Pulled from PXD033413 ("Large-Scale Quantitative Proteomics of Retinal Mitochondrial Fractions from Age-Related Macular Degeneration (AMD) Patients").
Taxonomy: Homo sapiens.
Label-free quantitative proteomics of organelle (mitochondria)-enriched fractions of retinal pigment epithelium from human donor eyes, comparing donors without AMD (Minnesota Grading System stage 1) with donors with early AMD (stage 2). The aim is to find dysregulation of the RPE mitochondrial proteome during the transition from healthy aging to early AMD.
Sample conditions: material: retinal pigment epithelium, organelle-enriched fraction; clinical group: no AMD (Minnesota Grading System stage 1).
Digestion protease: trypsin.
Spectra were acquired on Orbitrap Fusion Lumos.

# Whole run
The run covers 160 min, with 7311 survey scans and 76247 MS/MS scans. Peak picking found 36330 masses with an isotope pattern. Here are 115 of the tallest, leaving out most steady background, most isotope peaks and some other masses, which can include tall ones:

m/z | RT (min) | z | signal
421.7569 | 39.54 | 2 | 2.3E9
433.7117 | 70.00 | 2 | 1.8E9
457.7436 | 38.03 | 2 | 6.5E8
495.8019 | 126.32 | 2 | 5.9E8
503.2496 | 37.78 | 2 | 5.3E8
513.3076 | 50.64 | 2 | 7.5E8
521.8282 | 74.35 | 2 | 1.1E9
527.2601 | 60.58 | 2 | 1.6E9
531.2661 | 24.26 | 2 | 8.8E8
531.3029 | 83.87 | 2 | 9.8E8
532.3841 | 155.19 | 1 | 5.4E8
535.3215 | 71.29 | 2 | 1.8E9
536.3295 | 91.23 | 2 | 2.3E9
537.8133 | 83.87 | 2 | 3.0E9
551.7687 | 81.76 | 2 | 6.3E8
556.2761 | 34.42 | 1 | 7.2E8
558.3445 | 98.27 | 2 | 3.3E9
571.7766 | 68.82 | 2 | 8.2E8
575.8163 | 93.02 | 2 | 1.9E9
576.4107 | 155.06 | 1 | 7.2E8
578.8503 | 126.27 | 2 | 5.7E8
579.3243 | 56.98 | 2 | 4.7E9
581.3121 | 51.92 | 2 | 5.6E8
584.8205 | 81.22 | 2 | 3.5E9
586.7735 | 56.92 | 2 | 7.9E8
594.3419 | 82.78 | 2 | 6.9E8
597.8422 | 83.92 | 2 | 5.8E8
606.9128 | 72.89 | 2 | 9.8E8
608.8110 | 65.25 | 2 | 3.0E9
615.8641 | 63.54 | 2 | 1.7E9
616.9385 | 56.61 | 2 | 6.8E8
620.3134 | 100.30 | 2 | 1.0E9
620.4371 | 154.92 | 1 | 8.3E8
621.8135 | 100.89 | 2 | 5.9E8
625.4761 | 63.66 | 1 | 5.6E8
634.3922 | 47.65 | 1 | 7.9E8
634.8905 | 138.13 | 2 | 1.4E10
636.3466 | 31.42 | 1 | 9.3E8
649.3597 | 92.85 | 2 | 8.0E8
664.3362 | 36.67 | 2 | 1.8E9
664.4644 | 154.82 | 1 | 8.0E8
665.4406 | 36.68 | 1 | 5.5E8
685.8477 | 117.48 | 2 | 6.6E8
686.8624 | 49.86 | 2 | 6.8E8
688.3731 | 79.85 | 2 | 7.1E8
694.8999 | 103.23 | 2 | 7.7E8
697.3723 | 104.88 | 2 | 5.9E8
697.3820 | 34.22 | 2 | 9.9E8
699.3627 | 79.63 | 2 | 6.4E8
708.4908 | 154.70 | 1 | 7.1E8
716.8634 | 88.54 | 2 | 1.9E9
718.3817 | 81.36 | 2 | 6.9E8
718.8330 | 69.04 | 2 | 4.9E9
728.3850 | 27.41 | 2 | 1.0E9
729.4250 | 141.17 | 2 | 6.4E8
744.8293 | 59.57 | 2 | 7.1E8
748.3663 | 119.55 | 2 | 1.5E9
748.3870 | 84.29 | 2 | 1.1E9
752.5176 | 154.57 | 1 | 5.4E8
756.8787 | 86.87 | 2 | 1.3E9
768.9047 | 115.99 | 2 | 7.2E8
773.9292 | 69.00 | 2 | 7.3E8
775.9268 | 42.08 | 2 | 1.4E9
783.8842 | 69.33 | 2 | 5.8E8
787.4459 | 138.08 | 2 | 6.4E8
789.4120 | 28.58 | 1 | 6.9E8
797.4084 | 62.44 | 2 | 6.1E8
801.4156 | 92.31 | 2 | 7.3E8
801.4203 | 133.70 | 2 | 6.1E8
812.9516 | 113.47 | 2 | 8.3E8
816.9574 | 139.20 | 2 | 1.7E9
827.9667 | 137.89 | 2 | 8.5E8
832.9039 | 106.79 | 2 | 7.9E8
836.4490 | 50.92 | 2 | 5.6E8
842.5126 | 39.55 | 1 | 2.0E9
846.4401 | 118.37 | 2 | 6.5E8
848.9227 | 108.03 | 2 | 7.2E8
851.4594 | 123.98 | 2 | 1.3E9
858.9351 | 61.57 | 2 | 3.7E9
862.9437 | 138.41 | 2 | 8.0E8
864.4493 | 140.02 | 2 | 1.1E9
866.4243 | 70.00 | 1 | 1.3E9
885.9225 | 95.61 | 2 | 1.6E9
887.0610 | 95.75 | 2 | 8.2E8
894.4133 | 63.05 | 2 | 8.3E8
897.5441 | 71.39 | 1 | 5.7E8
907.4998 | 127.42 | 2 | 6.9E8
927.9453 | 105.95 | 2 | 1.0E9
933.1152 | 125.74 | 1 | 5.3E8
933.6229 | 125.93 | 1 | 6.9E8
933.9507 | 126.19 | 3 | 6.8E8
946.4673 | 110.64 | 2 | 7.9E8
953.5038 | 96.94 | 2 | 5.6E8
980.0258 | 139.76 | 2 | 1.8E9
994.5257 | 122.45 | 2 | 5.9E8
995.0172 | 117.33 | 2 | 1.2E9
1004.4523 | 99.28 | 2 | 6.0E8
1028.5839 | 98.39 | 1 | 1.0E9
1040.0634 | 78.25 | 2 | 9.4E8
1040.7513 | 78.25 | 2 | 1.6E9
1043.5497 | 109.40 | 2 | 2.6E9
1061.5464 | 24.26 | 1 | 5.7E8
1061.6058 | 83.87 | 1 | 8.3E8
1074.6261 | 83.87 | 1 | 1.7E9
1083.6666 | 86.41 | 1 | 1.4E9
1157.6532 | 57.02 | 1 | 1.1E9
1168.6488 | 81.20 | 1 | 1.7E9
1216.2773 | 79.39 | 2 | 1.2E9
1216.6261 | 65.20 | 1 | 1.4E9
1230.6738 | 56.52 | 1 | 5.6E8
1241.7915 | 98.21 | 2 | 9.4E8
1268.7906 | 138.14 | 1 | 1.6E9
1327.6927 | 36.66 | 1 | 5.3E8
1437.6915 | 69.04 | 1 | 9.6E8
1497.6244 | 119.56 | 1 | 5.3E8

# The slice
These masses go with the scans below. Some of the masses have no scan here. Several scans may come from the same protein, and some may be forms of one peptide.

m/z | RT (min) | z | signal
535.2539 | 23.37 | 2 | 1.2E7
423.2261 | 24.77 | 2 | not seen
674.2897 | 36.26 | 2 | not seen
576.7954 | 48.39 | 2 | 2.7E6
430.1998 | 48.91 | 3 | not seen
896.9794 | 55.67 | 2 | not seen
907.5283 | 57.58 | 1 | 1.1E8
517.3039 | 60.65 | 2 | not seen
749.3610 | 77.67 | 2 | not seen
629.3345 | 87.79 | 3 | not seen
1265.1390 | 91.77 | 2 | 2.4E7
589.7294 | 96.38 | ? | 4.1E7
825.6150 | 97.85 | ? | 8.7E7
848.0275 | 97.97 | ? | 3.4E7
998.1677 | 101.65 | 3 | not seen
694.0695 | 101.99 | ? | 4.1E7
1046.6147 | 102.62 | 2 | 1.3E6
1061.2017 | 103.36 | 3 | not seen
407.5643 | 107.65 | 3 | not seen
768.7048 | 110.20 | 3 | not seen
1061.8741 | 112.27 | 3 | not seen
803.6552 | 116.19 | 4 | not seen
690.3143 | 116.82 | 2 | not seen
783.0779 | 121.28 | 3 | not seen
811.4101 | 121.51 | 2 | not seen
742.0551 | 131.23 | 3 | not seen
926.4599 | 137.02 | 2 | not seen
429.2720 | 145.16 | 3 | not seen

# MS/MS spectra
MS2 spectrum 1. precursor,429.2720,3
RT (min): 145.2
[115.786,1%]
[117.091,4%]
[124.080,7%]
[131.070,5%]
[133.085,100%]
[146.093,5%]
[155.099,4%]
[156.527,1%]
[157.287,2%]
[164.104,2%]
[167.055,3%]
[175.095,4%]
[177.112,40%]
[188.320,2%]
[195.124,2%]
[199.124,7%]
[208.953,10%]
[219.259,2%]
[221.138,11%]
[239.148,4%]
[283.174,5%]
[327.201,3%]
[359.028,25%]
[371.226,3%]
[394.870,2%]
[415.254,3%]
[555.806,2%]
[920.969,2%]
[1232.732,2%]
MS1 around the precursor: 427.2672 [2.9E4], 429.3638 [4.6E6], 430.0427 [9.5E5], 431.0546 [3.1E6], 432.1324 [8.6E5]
Possible peptides:
- AAALFIAKVKPVG with an M+1 precursor, probability 45%
Peak assignments:
  327.20 b4

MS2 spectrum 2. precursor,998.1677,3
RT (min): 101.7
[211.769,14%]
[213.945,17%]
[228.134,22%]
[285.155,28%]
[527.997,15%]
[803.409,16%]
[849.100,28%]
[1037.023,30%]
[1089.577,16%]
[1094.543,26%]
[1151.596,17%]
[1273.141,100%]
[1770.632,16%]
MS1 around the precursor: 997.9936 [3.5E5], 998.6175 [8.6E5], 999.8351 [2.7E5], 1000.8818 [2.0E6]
Possible peptides:
- LNGYPFLDAKEEFTHTTLAADVMRPR, probability 60%
Peak assignments:
  1037.02 y18++
  1094.54 y19++ +D
  1273.14 y22++ +PFL
  228.13 b2 +LN
  285.16 b3 +G

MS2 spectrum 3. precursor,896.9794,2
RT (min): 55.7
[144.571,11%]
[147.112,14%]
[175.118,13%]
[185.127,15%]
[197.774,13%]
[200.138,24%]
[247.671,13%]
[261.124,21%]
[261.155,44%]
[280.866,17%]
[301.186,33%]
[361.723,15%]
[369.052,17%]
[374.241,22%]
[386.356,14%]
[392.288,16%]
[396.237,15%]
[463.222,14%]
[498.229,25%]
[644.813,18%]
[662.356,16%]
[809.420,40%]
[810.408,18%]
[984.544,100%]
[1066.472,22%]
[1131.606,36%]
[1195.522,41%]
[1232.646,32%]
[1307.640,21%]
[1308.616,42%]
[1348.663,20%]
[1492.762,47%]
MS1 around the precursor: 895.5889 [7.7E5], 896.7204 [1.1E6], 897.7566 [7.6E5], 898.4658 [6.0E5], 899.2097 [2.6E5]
Possible peptides:
- KATPYTFPGGTGQIINK, probability 99%
Peak assignments:
  147.11 y1 +K
  261.16 y2 +N
  374.24 y3 +I
  984.54 y10
  1131.61 y11 +F
  1232.65 y12 +T
  1492.76 y14 +PY
  200.14 b2 +KA
  301.19 b3 +T
  662.36 b6 +PYT
  809.42 b7 +F
  644.81 b13-H2O++
  261.12 int(PY)
  498.23 int(PGGTGQ)

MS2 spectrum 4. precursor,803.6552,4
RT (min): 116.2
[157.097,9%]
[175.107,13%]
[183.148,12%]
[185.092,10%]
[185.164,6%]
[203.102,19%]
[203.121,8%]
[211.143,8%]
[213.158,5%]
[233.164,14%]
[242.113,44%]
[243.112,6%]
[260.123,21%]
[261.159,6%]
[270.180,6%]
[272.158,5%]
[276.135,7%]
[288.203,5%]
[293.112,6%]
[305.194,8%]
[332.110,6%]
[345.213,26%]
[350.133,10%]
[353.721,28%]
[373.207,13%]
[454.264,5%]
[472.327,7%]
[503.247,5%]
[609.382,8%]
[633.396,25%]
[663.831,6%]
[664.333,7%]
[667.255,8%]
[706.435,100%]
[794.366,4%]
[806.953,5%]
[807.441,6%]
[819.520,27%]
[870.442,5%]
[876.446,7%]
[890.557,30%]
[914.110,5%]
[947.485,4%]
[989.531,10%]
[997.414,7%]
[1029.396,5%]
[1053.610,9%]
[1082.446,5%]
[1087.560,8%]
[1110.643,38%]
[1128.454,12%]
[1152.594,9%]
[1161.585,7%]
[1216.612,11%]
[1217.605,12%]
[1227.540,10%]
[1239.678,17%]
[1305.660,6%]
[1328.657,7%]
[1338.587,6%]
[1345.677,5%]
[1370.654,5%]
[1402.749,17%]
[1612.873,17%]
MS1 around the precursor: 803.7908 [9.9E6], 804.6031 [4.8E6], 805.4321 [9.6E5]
Possible peptides:
- TTGIVMDSGDGVTHT[Formyl]VPIYEGYALPHAILR, probability 60%
- TTGIVMDS[Formyl]GDGVTHTVPIYEGYALPHAILR, probability 15%
- TTGIVMDSGDGVT[Formyl]HTVPIYEGYALPHAILR, probability 5%
Peak assignments for the first candidate:
  288.20 y2 +LR
  472.33 y4 +AI
  609.38 y5 +H
  305.19 y5++
  706.44 y6 +P
  353.72 y6++
  819.52 y7 +L
  890.56 y8 +A
  1053.61 y9 +Y
  1110.64 y10 +G
  1239.68 y11 +E
  1402.75 y12 +Y
  1612.87 y14 +PI
  806.95 y14++
  989.53 y17++ +HT[Formyl]V
  870.44 y24+++
  203.10 b2 +TT
  260.12 b3 +G
  373.21 b4 +I
  1370.65 b26++
  914.11 b26+++
  345.21 y6-NH3++
  185.09 b2-H2O
  242.11 b3-H2O
  454.26 b5-H2O
  175.11 a2
  157.10 int(GV)
  183.15 int(PI-CO)
  185.16 int(IV-CO)
  211.14 int(PI)
  213.16 int(IV)
  270.18 int(GIV)
  272.16 int(TGI)
  293.11 int(YE)
  350.13 int(YEG)
  503.25 int(PIYE)

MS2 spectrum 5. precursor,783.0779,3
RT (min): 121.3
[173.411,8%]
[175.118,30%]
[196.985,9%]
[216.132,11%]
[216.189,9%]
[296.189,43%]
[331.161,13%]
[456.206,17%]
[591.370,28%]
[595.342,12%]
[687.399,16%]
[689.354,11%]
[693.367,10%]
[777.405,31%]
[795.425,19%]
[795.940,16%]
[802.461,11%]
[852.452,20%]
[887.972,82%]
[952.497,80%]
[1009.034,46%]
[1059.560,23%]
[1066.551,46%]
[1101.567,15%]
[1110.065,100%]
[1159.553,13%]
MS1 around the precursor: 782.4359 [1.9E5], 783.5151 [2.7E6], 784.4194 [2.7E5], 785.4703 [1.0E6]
Possible peptides:
- KSDLEANSEALIQEIDFLRR, probability 98%
Peak assignments:
  175.12 y1 +R
  591.37 y4 +FLR
  296.19 y4++
  595.34 y9++
  687.40 y11++ +AL
  795.43 y13++ +SE
  852.45 y14++ +N
  887.97 y15++ +A
  952.50 y16++ +E
  1009.03 y17++ +L
  1066.55 y18++ +D
  1110.07 y19++ +S
  216.13 b2 +KS
  331.16 b3 +D
  802.46 y6-NH3
  1059.56 y8-NH3
  1101.57 y19-NH3++
  777.41 precursor-NH3+++

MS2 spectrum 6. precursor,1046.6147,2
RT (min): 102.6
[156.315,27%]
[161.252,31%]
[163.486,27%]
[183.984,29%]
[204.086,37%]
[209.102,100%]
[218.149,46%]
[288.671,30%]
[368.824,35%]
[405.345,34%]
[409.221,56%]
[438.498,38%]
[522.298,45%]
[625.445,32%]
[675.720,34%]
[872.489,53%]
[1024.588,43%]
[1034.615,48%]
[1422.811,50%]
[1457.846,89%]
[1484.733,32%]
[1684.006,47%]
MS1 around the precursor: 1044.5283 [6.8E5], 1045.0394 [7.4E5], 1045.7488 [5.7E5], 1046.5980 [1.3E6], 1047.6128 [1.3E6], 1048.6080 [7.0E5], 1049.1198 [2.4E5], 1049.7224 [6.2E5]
Possible peptides:
- HALSLIATARPPAFITTIAK, probability 90%
Peak assignments:
  218.15 y2 +AK
  1457.85 y14
  1684.01 y16 +LI
  209.10 b2 +HA
  409.22 b4 +LS
  522.30 b5 +L
  1034.62 b10
  872.49 b17-H2O++

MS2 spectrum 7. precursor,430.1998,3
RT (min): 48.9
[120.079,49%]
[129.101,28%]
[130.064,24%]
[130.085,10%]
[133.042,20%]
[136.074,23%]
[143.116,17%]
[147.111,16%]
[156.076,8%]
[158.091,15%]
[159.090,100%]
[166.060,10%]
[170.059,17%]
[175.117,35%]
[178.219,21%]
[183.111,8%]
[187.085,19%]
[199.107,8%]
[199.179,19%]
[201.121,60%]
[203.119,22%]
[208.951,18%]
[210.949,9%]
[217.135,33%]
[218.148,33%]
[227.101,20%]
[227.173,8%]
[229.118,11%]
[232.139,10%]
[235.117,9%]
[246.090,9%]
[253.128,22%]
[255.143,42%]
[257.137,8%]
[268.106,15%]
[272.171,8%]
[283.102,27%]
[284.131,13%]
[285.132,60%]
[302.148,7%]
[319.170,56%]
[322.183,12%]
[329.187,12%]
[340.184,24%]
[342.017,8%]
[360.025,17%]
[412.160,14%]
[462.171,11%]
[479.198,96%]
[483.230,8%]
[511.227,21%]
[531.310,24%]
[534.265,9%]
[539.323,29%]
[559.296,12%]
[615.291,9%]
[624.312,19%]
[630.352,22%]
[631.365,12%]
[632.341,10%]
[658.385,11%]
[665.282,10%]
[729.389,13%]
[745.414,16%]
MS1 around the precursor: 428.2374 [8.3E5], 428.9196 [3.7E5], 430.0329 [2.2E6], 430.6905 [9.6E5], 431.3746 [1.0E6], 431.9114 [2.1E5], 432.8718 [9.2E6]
Possible peptides:
- FHPELWC[Carbamidomethyl]SGR, probability 99%
Peak assignments:
  175.12 y1 +R
  232.14 y2 +G
  319.17 y3 +S
  479.20 y4 +C[Carbamidomethyl]
  665.28 y5 +W
  285.13 b2 +FH
  511.23 b4 +PE
  624.31 b5 +L
  158.09 y1-NH3
  462.17 y4-NH3
  257.14 a2
  483.23 a4
  340.18 int(PEL)
  120.08 imm(F)
  133.04 imm(C(cam))
  159.09 imm(W)

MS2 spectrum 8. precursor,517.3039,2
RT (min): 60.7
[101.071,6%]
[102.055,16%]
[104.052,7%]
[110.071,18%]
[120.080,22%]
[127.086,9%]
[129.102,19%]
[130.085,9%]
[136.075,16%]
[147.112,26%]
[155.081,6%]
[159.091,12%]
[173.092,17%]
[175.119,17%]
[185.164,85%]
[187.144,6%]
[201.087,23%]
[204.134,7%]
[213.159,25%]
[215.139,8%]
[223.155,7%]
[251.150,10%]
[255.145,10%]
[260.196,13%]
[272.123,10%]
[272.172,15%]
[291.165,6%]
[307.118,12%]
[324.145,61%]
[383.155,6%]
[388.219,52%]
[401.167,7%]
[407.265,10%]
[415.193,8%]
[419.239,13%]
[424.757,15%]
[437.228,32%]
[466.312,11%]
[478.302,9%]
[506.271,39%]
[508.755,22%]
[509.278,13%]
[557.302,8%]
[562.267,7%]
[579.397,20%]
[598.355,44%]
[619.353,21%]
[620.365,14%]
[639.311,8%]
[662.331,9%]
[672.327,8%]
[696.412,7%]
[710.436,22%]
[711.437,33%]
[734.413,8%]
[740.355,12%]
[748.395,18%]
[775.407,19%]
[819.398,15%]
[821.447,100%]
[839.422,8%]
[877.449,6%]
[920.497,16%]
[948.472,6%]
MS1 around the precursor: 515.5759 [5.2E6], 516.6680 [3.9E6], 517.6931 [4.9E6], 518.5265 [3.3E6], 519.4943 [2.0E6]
Possible peptides:
- IVSNAAAFLK, probability 99%
Peak assignments:
  147.11 y1 +K
  260.20 y2 +L
  407.27 y3 +F
  478.30 y4 +A
  734.41 y7 +NAA
  821.45 y8 +S
  213.16 b2 +IV
  129.10 y1-H2O
  130.09 y1-NH3
  185.16 a2
  120.08 imm(F)

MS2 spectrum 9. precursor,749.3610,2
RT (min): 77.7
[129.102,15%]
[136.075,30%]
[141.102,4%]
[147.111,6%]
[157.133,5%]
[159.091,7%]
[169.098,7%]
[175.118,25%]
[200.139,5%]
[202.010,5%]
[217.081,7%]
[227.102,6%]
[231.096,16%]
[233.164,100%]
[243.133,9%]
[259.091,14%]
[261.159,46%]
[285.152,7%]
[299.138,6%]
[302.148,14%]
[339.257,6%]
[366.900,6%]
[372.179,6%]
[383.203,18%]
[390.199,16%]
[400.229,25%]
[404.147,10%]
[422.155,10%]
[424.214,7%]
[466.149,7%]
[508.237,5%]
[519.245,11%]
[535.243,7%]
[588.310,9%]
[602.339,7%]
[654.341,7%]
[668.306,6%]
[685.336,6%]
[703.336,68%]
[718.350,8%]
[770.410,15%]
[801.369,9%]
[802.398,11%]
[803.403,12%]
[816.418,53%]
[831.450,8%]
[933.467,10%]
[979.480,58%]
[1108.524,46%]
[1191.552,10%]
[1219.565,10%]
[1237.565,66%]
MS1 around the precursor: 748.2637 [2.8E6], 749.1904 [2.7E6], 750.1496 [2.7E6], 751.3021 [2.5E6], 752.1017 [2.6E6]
Possible peptides:
- FLEEYLS[Formyl]STPQR, probability 80%
- FLEEYLSS[Formyl]TPQR, probability 5%
Peak assignments for the first candidate:
  175.12 y1 +R
  400.23 y3 +PQ
  588.31 y5 +ST
  703.34 y6 +S[Formyl]
  816.42 y7 +L
  979.48 y8 +Y
  1108.52 y9 +E
  1237.57 y10 +E
  261.16 b2 +FL
  390.20 b3 +E
  519.25 b4 +E
  383.20 y3-NH3
  1219.57 y10-H2O
  233.16 a2
  231.10 int(EE-CO)
  243.13 int(LE)
  259.09 int(EE)
  422.16 int(EEY)
  136.08 imm(Y)

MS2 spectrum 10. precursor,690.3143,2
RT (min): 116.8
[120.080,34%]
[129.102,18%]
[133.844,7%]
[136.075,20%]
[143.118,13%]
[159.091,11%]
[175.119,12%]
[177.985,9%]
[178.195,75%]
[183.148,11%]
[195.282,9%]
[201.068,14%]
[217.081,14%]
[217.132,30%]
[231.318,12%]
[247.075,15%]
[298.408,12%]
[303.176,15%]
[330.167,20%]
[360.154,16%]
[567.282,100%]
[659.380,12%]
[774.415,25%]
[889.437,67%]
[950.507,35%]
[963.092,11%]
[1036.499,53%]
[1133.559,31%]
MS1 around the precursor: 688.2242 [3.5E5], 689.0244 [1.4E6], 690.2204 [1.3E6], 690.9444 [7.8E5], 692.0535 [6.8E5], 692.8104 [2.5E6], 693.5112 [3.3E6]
Possible peptides:
- MDPFDDDLKQR, probability 99%
Peak assignments:
  175.12 y1 +R
  303.18 y2 +Q
  659.38 y5 +DLK
  774.42 y6 +D
  889.44 y7 +D
  1036.50 y8 +F
  1133.56 y9 +P
  567.28 y9++
  247.08 b2 +MD
  360.15 int(DPF)
  120.08 imm(F)

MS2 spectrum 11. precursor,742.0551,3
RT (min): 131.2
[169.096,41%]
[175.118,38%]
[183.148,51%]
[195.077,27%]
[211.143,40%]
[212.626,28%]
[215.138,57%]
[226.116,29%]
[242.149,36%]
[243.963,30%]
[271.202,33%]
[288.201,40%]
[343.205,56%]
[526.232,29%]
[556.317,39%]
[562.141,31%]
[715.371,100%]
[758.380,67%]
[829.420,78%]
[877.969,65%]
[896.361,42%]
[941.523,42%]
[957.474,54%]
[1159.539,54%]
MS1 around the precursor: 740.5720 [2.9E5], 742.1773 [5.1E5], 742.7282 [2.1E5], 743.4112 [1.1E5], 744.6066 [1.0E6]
Possible peptides:
- VGQAVLDTLEGALQASDAAAPAR, probability 90%
Peak assignments:
  175.12 y1 +R
  343.21 y3 +PA
  556.32 y6 +AAA
  758.38 y8 +SD
  829.42 y9 +A
  957.47 y10 +Q
  242.15 int(GAL)

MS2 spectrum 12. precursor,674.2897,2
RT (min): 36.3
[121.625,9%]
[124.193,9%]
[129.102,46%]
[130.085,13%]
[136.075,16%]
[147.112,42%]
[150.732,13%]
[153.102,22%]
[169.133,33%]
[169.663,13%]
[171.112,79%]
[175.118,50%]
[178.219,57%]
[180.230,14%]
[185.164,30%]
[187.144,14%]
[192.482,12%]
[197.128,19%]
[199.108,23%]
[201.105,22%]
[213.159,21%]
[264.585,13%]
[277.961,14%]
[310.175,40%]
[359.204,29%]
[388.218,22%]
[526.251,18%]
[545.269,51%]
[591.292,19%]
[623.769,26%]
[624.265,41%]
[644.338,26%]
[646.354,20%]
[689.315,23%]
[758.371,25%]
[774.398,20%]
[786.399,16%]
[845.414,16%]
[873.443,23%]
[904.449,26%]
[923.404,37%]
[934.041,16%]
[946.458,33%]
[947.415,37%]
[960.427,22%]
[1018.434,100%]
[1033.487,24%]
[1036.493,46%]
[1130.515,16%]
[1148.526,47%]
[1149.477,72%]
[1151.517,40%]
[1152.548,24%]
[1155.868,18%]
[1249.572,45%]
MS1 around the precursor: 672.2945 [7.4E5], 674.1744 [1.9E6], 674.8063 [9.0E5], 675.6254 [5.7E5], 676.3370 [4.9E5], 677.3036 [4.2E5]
Possible peptides:
- TPMAEEYSEYK, probability 99%
Peak assignments:
  147.11 y1 +K
  310.18 y2 +Y
  526.25 y4 +SE
  689.32 y5 +Y
  1018.43 y8 +AEE
  1149.48 y9 +M
  623.77 y10++ +P
  199.11 b2 +TP
  129.10 y1-H2O
  130.09 y1-NH3
  171.11 a2
  136.08 imm(Y)

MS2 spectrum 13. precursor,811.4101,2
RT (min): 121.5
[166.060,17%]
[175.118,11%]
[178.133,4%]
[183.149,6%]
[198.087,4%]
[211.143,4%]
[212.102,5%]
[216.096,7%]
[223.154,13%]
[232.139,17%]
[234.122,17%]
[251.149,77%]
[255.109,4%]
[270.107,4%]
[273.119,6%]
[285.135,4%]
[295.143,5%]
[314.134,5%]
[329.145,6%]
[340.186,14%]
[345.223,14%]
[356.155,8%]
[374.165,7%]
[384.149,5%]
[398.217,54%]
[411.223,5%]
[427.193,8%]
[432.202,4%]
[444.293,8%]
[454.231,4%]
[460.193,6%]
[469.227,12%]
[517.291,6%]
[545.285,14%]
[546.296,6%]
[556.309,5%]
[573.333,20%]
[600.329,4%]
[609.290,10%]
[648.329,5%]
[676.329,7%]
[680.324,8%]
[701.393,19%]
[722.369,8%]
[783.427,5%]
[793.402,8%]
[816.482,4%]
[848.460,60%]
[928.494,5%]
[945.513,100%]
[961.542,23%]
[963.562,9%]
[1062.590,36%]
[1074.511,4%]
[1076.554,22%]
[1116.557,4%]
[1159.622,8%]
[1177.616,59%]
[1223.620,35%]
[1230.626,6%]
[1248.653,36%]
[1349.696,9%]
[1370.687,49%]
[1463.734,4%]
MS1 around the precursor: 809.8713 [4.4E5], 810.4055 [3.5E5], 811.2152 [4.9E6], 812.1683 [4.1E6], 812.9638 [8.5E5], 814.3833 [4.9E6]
Possible peptides:
- ASNTADTLFQEVLGR, probability 99%
Peak assignments:
  175.12 y1 +R
  232.14 y2 +G
  345.22 y3 +L
  444.29 y4 +V
  573.33 y5 +E
  701.39 y6 +Q
  848.46 y7 +F
  961.54 y8 +L
  1062.59 y9 +T
  1177.62 y10 +D
  1248.65 y11 +A
  1349.70 y12 +T
  1463.73 y13 +N
  273.12 b3 +ASN
  374.17 b4 +T
  556.31 y5-NH3
  255.11 b3-H2O
  356.16 b4-H2O
  427.19 b5-H2O

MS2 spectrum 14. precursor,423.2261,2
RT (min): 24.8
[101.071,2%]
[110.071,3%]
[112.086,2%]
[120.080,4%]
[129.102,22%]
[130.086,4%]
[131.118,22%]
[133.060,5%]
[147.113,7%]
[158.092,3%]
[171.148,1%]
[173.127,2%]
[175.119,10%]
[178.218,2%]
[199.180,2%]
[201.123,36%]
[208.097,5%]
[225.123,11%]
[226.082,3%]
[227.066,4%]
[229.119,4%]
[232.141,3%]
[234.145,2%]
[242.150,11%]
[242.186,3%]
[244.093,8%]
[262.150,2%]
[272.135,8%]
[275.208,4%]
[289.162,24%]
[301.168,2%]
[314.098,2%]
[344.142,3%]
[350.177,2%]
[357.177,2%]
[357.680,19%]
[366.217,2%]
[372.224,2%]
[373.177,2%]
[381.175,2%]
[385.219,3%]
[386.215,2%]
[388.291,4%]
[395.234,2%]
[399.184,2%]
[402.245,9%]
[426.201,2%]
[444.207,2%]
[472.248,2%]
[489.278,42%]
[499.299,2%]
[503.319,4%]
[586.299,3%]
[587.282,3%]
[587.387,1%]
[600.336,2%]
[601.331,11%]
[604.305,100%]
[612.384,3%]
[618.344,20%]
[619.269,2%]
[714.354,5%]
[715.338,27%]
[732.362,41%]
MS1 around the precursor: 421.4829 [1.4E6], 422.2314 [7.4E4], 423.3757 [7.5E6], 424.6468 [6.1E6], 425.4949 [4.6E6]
Possible peptides:
- IQDSLGGR, probability 98%
Peak assignments:
  175.12 y1 +R
  232.14 y2 +G
  289.16 y3 +G
  402.25 y4 +L
  489.28 y5 +S
  604.31 y6 +D
  732.36 y7 +Q
  242.15 b2 +IQ
  357.18 b3 +D
  444.21 b4 +S
  158.09 y1-NH3
  272.14 y3-NH3
  385.22 y4-NH3
  472.25 y5-NH3
  586.30 y6-H2O
  587.28 y6-NH3
  714.35 y7-H2O
  715.34 y7-NH3
  357.68 y7-H2O++
  225.12 b2-NH3
  426.20 b4-H2O
  173.13 int(SL-CO)
  201.12 int(SL)
  244.09 int(QD)
  101.07 imm(Q)
  112.09 imm(R-NH3)

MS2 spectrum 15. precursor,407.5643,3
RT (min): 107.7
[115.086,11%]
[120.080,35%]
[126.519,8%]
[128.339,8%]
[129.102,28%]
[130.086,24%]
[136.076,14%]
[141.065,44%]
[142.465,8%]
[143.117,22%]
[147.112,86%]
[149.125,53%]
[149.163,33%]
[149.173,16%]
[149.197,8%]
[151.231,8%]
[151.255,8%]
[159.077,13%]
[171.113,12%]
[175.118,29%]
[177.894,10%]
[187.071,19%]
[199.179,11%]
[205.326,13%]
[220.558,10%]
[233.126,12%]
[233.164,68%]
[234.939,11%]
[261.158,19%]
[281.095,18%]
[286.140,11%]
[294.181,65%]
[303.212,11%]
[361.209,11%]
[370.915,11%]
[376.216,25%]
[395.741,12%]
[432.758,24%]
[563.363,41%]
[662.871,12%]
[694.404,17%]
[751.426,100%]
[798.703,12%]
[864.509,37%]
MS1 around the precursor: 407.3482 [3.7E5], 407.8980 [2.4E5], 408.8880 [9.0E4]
Possible peptides:
- ADGLLGMFLKR, probability 99%
Peak assignments:
  175.12 y1 +R
  303.21 y2 +K
  563.36 y4 +FL
  694.40 y5 +M
  751.43 y6 +G
  376.22 y6++
  864.51 y7 +L
  432.76 y7++
  187.07 b2 +AD
  159.08 a2
  286.14 int(DGL)
  120.08 imm(F)

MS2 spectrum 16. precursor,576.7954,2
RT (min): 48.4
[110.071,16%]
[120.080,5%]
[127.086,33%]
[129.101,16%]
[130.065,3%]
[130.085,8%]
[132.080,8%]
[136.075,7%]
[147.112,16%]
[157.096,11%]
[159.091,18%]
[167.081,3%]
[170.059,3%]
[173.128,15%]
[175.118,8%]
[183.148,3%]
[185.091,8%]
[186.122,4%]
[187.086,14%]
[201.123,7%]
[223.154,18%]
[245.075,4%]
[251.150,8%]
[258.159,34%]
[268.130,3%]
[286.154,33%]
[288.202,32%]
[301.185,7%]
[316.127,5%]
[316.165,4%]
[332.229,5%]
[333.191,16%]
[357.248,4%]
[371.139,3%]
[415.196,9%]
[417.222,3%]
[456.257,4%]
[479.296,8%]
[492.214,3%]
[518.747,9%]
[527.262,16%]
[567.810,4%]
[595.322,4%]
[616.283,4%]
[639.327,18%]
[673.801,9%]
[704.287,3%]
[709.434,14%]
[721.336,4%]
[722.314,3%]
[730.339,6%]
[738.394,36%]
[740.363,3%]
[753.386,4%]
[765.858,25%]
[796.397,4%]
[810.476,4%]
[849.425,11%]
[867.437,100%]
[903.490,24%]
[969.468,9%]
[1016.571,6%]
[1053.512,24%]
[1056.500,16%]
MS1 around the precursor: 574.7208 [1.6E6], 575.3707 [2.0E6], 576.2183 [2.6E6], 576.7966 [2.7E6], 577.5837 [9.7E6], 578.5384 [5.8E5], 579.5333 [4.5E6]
Possible peptides:
- VWEVC[Carbamidomethyl]FGKK, probability 99%
Peak assignments:
  147.11 y1 +K
  332.23 y3 +GK
  479.30 y4 +F
  639.33 y5 +C[Carbamidomethyl]
  738.39 y6 +V
  867.44 y7 +E
  1053.51 y8 +W
  527.26 y8++
  286.15 b2 +VW
  415.20 b3 +E
  129.10 y1-H2O
  130.09 y1-NH3
  849.43 y7-H2O
  518.75 y8-NH3++
  258.16 a2
  186.12 int(GK)
  316.13 int(WE)
  333.19 int(FGK)
  120.08 imm(F)
  159.09 imm(W)

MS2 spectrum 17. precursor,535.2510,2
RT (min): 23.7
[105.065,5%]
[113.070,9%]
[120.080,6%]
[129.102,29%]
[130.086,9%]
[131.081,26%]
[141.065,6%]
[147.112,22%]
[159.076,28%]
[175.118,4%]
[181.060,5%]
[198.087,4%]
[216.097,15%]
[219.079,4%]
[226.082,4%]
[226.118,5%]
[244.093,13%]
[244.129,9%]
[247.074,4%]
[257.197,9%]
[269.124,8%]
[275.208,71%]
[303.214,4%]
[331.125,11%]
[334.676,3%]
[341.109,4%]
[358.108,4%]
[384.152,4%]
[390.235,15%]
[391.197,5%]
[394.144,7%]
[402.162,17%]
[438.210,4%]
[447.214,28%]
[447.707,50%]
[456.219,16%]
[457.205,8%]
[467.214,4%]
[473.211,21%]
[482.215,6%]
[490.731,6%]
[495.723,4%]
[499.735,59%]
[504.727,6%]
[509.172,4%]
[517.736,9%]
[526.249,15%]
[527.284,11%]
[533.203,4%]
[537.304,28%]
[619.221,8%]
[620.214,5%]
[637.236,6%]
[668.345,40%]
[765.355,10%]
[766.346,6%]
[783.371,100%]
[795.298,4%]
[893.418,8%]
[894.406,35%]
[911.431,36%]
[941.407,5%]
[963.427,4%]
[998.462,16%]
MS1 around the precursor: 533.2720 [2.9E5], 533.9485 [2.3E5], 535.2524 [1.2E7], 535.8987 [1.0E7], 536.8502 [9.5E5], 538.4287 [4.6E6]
Possible peptides:
- ASQDMFDKK, probability 99%
Peak assignments:
  147.11 y1 +K
  275.21 y2 +K
  390.24 y3 +D
  537.30 y4 +F
  668.35 y5 +M
  334.68 y5++
  783.37 y6 +D
  911.43 y7 +Q
  456.22 y7++
  998.46 y8 +S
  499.74 y8++
  159.08 b2 +AS
  402.16 b4 +QD
  533.20 b5 +M
  795.30 b7 +FD
  129.10 y1-H2O
  130.09 y1-NH3
  257.20 y2-H2O
  765.36 y6-H2O
  766.35 y6-NH3
  893.42 y7-H2O
  894.41 y7-NH3
  447.21 y7-H2O++
  447.71 y7-NH3++
  490.73 y8-H2O++
  141.07 b2-H2O
  269.12 b3-H2O
  384.15 b4-H2O
  131.08 a2
  526.25 precursor-H2O++
  198.09 int(SQ-H2O)
  216.10 int(SQ)
  219.08 int(DM-CO)
  244.09 int(QD)
  244.13 int(DK)
  247.07 int(DM)
  331.13 int(SQD)
  391.20 int(FDK)
  394.14 int(DMF)
  509.17 int(DMFD)
  120.08 imm(F)

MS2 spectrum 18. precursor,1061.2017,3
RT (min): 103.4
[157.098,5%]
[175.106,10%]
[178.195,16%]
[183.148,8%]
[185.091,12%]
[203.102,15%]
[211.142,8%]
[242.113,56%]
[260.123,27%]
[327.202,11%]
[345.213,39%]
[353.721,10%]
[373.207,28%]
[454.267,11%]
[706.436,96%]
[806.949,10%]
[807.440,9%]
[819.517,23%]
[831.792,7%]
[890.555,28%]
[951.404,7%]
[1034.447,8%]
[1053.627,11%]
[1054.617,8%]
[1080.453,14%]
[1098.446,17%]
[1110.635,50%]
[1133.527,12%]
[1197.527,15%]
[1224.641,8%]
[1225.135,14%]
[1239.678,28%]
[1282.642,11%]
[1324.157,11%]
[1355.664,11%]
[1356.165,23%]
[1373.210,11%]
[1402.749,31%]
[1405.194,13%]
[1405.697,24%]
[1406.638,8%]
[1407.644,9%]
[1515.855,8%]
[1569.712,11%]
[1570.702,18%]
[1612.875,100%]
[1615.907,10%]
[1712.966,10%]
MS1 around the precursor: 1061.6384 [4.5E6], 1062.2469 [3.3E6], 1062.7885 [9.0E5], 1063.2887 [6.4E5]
Possible peptides:
- TTGIVM[Oxidation]DSGD[Dehydrated]GVTHTVPIYEGYALPHAILR, probability 20%
- TTGIVM[Oxidation]DSGDGVT[Dehydrated]HTVPIYEGYALPHAILR, probability 5%
- TTGIVM[Oxidation]DSGDGVTHT[Dehydrated]VPIYEGYALPHAILR, probability 5%
Peak assignments for the first candidate:
  706.44 y6
  353.72 y6++
  819.52 y7 +L
  890.56 y8 +A
  1053.63 y9 +Y
  1110.64 y10 +G
  1239.68 y11 +E
  1402.75 y12 +Y
  1515.86 y13 +I
  1612.88 y14 +P
  806.95 y14++
  1224.64 y23++
  1405.19 y26++ +VM[Oxidation]D
  203.10 b2 +TT
  260.12 b3 +G
  373.21 b4 +I
  1569.71 b16
  1355.66 b26++
  345.21 y6-NH3++
  185.09 b2-H2O
  242.11 b3-H2O
  454.27 b5-H2O
  175.11 a2
  157.10 int(GV)
  183.15 int(PI-CO)
  211.14 int(PI)
  1225.14 y23++ isotope
  1356.17 b26++ isotope
  1405.70 y26++ isotope
  1570.70 b16 isotope

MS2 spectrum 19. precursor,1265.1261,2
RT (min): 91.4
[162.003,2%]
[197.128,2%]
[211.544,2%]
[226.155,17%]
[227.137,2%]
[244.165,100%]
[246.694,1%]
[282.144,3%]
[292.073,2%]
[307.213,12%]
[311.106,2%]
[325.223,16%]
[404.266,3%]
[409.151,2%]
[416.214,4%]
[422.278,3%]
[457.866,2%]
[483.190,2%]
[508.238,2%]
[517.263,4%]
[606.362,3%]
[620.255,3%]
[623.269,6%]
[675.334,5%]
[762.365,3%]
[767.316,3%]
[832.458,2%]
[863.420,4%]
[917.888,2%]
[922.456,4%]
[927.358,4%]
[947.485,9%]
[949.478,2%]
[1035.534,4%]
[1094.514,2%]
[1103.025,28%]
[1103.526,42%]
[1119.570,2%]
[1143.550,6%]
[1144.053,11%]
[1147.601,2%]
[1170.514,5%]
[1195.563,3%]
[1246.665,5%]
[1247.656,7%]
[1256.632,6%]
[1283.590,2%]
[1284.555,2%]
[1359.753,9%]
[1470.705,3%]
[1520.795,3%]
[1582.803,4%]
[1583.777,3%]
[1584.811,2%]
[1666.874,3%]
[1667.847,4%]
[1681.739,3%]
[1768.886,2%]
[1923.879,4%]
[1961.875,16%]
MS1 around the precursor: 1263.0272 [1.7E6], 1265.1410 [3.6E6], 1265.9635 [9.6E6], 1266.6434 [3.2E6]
Possible peptides:
- KPVPPSPEDLSVIC[Carbamidomethyl]FTSGTTGDPK, probability 98%
Peak assignments:
  244.17 y2 +PK
  416.21 y4 +GD
  517.26 y5 +T
  675.33 y7 +GT
  762.37 y8 +S
  863.42 y9 +T
  1170.51 y11 +C[Carbamidomethyl]F
  1283.59 y12 +I
  1923.88 y18
  1103.03 y21++ +PPS
  226.16 b2 +KP
  325.22 b3 +V
  422.28 b4 +P
  606.36 b6 +PS
  832.46 b8 +PE
  947.49 b9 +D
  1147.60 b11 +LS
  1246.67 b12 +V
  1359.75 b13 +I
  1666.87 b15 +C[Carbamidomethyl]F
  1143.55 b22++
  227.14 y2-NH3
  1094.51 y21-NH3++
  1144.05 y22-NH3++
  307.21 b3-H2O
  404.27 b4-H2O
  1256.63 precursor-NH3++
  197.13 int(PV)
  282.14 int(PPS)
  508.24 int(PPSPE)
  623.27 int(PPSPED)
  1103.53 y21++ isotope

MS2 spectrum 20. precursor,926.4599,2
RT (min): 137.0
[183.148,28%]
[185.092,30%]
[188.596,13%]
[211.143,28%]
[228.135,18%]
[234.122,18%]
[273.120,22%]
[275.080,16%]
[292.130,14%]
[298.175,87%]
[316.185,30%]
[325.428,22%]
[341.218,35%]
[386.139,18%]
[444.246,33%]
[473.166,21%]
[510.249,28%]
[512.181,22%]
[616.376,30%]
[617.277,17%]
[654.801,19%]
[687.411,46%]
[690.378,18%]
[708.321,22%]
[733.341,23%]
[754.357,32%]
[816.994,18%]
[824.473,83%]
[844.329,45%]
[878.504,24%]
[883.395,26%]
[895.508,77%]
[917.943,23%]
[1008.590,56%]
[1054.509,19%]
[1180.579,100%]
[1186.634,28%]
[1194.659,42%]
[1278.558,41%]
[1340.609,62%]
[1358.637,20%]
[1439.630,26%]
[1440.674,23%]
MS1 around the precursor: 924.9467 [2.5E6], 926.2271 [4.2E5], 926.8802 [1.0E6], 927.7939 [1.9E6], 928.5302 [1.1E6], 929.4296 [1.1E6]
Possible peptides:
- C[Pyro-carbamidomethyl]ELSGQWLAHAIQTVR, probability 70%
Peak assignments:
  616.38 y5
  687.41 y6 +A
  824.47 y7 +H
  895.51 y8 +A
  1008.59 y9 +L
  1194.66 y10 +W
  690.38 y12++ +GQ
  386.14 b3 +C[Pyro-carbamidomethyl]EL
  473.17 b4 +S
  844.33 b7 +GQW
  512.18 b5-H2O
  917.94 precursor-NH3++
  273.12 int(SGQ)

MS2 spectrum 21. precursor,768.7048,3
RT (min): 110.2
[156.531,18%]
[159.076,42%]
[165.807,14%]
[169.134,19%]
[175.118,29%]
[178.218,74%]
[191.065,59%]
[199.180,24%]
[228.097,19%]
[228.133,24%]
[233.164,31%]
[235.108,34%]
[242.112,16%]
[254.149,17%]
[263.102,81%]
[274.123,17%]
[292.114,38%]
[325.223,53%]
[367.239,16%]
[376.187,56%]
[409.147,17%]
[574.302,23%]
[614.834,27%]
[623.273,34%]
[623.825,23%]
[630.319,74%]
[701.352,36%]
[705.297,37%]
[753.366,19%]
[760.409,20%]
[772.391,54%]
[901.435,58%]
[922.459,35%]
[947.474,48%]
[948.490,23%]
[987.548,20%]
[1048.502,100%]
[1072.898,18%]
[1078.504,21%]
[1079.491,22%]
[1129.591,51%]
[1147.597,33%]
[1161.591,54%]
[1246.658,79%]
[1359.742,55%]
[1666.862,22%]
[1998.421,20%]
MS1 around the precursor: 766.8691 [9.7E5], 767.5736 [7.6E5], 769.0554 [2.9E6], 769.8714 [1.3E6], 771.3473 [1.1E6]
Against scan 19, this peptide measures about 225.15 Da lighter. Recurring here: scan 19's b3, b9, b11, b12, b13 and b15. Moved by the same mass: scan 19's y4 to 191.07 (y2 here), y5 to 292.11 (y3 here).
Possible peptides:
- KPVPPSPEDLSVIC[Carbamidomethyl]FTSGTTGD, probability 90%
Peak assignments:
  191.07 y2 +GD
  292.11 y3 +T
  325.22 b3 +KPV
  947.47 b9
  1147.60 b11 +LS
  574.30 b11++
  1246.66 b12 +V
  1359.74 b13 +I
  760.41 b14++ +C[Carbamidomethyl]
  1666.86 b15 +F
  1129.59 b11-H2O
  614.83 b12-H2O++
  1048.50 b20-H2O++

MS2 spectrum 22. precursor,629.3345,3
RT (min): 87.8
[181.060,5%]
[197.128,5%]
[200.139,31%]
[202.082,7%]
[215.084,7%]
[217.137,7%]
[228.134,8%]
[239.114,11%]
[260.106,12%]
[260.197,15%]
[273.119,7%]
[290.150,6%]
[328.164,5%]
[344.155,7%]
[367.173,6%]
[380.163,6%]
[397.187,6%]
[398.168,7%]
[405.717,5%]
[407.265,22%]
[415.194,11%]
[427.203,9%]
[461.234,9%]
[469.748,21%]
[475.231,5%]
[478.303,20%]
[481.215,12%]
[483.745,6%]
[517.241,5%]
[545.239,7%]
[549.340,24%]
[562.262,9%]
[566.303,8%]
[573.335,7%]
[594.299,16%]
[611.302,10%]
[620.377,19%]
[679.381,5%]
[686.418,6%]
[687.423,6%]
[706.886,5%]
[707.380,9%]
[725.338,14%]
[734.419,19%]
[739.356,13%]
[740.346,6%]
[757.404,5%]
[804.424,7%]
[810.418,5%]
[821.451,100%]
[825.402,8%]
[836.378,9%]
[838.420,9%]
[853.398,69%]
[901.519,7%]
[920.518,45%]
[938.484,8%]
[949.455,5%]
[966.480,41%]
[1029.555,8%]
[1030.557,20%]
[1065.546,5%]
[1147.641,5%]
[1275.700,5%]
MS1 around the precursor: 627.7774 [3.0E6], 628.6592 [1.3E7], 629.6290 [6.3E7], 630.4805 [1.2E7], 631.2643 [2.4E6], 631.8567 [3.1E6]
Against scan 8, the neutral mass is about 852.39 Da heavier. Recurring here: scan 8's y2, y3, y4, y7 and y8. Shifted by that mass: scan 8's b2 to 1065.55 (b10 here).
Possible peptides:
- GAMITHQNIVSNAAAFLK, probability 99%
Peak assignments:
  260.20 y2 +LK
  407.27 y3 +F
  478.30 y4 +A
  549.34 y5 +A
  620.38 y6 +A
  734.42 y7 +N
  821.45 y8 +S
  920.52 y9 +V
  1147.64 y11 +NI
  1275.70 y12 +Q
  706.89 y13++ +H
  757.40 y14++ +T
  260.11 b3 +GAM
  611.30 b6 +ITH
  739.36 b7 +Q
  853.40 b8 +N
  427.20 b8++
  966.48 b9 +I
  483.75 b9++
  1065.55 b10 +V
  804.42 y8-NH3
  836.38 b8-NH3
  949.46 b9-NH3
  475.23 b9-NH3++
  825.40 a8
  938.48 a9
  200.14 int(NI-CO)
  202.08 int(SN)
  228.13 int(NI)
  239.11 int(TH)
  273.12 int(SNA)
  290.15 int(AAF)
  328.16 int(NAAA)
  344.16 int(SNAA)
  367.17 int(THQ)
  481.22 int(THQN)

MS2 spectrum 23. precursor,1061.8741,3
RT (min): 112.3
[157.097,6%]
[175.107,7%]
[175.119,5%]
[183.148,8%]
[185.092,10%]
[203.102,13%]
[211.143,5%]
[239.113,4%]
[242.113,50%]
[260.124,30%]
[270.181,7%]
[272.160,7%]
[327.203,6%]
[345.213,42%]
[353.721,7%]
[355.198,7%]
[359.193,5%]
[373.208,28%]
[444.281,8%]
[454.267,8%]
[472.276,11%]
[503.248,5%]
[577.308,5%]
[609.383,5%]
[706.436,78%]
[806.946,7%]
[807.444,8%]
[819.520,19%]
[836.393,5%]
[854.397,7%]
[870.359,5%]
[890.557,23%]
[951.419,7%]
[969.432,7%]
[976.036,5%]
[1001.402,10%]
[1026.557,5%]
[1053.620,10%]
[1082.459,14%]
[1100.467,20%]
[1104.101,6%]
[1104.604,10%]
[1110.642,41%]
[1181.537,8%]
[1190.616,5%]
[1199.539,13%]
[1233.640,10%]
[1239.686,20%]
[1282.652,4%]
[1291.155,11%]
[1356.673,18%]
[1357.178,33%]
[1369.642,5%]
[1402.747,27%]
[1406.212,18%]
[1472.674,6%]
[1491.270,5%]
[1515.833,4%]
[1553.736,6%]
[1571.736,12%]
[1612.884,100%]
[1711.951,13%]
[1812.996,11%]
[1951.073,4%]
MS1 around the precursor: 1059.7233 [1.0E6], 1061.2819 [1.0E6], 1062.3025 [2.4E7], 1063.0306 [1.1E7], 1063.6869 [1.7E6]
Possible peptides:
- TTGIVMDSGDGVTHTVPIYEGYALPHAILR, probability 99%
Peak assignments:
  175.12 y1 +R
  609.38 y5
  706.44 y6 +P
  353.72 y6++
  819.52 y7 +L
  890.56 y8 +A
  1053.62 y9 +Y
  1110.64 y10 +G
  1239.69 y11 +E
  1402.75 y12 +Y
  1515.83 y13 +I
  1612.88 y14 +P
  806.95 y14++
  1711.95 y15 +V
  1813.00 y16 +T
  1104.10 y20++
  1233.64 y23++ +SGD
  1291.16 y24++ +D
  1406.21 y26++ +VM
  1491.27 y28++ +GI
  203.10 b2 +TT
  260.12 b3 +G
  373.21 b4 +I
  472.28 b5 +V
  1472.67 b15
  1571.74 b16 +V
  1282.65 y24-NH3++
  185.09 b2-H2O
  242.11 b3-H2O
  355.20 b4-H2O
  454.27 b5-H2O
  1553.74 b16-H2O
  175.11 a2
  345.21 a4
  444.28 a5
  157.10 int(GV)
  183.15 int(PI-CO)
  211.14 int(PI)
  239.11 int(TH)
  270.18 int(GIV)
  272.16 int(TGI)
  503.25 int(PIYE)
  807.44 y14++ isotope
  1104.60 y20++ isotope

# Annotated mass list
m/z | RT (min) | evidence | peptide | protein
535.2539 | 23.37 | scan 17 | ASQDMFDKK | HMGCS2
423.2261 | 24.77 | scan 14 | IQDSLGGR | ACSL5 (or a close relative)
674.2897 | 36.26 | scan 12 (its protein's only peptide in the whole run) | TPMAEEYSEYK | FAM13A (rests on one peptide)
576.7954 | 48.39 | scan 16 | VWEVC[Carbamidomethyl]FGKK | TBL2
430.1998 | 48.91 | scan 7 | FHPELWC[Carbamidomethyl]SGR | ITPRIP
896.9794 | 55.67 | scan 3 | KATPYTFPGGTGQIINK | GALNT1
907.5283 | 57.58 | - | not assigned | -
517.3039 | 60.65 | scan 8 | IVSNAAAFLK | ACSL5
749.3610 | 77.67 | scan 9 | FLEEYLS[Formyl]STPQR (site uncertain) | DAD1
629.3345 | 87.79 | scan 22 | GAMITHQNIVSNAAAFLK | ACSL5
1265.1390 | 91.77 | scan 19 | KPVPPSPEDLSVIC[Carbamidomethyl]FTSGTTGDPK | ACSL5
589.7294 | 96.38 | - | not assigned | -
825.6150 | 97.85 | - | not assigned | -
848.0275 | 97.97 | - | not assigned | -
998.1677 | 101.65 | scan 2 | LNGYPFLDAKEEFTHTTLAADVMRPR (uncertain) | CLCN3, if the peptide is right
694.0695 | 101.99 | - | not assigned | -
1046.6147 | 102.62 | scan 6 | HALSLIATARPPAFITTIAK | WDR7
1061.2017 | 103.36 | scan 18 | TTGIVM[Oxidation]DSGD[Dehydrated]GVTHTVPIYEGYALPHAILR (only a guess) | ACTG1 (or a close relative), if the peptide is right
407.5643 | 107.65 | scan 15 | ADGLLGMFLKR | EMC1
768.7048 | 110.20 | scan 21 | KPVPPSPEDLSVIC[Carbamidomethyl]FTSGTTGD | ACSL5
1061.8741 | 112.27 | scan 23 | TTGIVMDSGDGVTHTVPIYEGYALPHAILR | ACTG1 (or a close relative)
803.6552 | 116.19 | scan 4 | TTGIVMDSGDGVTHT[Formyl]VPIYEGYALPHAILR (site uncertain) | ACTG1 (or a close relative)
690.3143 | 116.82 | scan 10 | MDPFDDDLKQR | ACSL5
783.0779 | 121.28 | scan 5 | KSDLEANSEALIQEIDFLRR | -
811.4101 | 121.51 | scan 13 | ASNTADTLFQEVLGR | EXOC2
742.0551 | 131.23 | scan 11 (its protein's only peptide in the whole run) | VGQAVLDTLEGALQASDAAAPAR | TPGS1 (rests on one peptide)
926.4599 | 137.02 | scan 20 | C[Pyro-carbamidomethyl]ELSGQWLAHAIQTVR (uncertain) | EXOC2, if the peptide is right
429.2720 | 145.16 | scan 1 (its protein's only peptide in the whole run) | AAALFIAKVKPVG with an M+1 precursor (only a guess) | TPGS1, if the peptide is right (rests on one peptide)

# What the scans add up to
- Scans 8, 10, 14, 19, 21 and 22: 6 peptides of Long-chain-fatty-acid--CoA ligase 5 (ACSL5, Q9ULC5). These scans cover residues 212-222, 246-287 and 405-412 of its 683 residues. 1 of the peptides could also come from a close relative.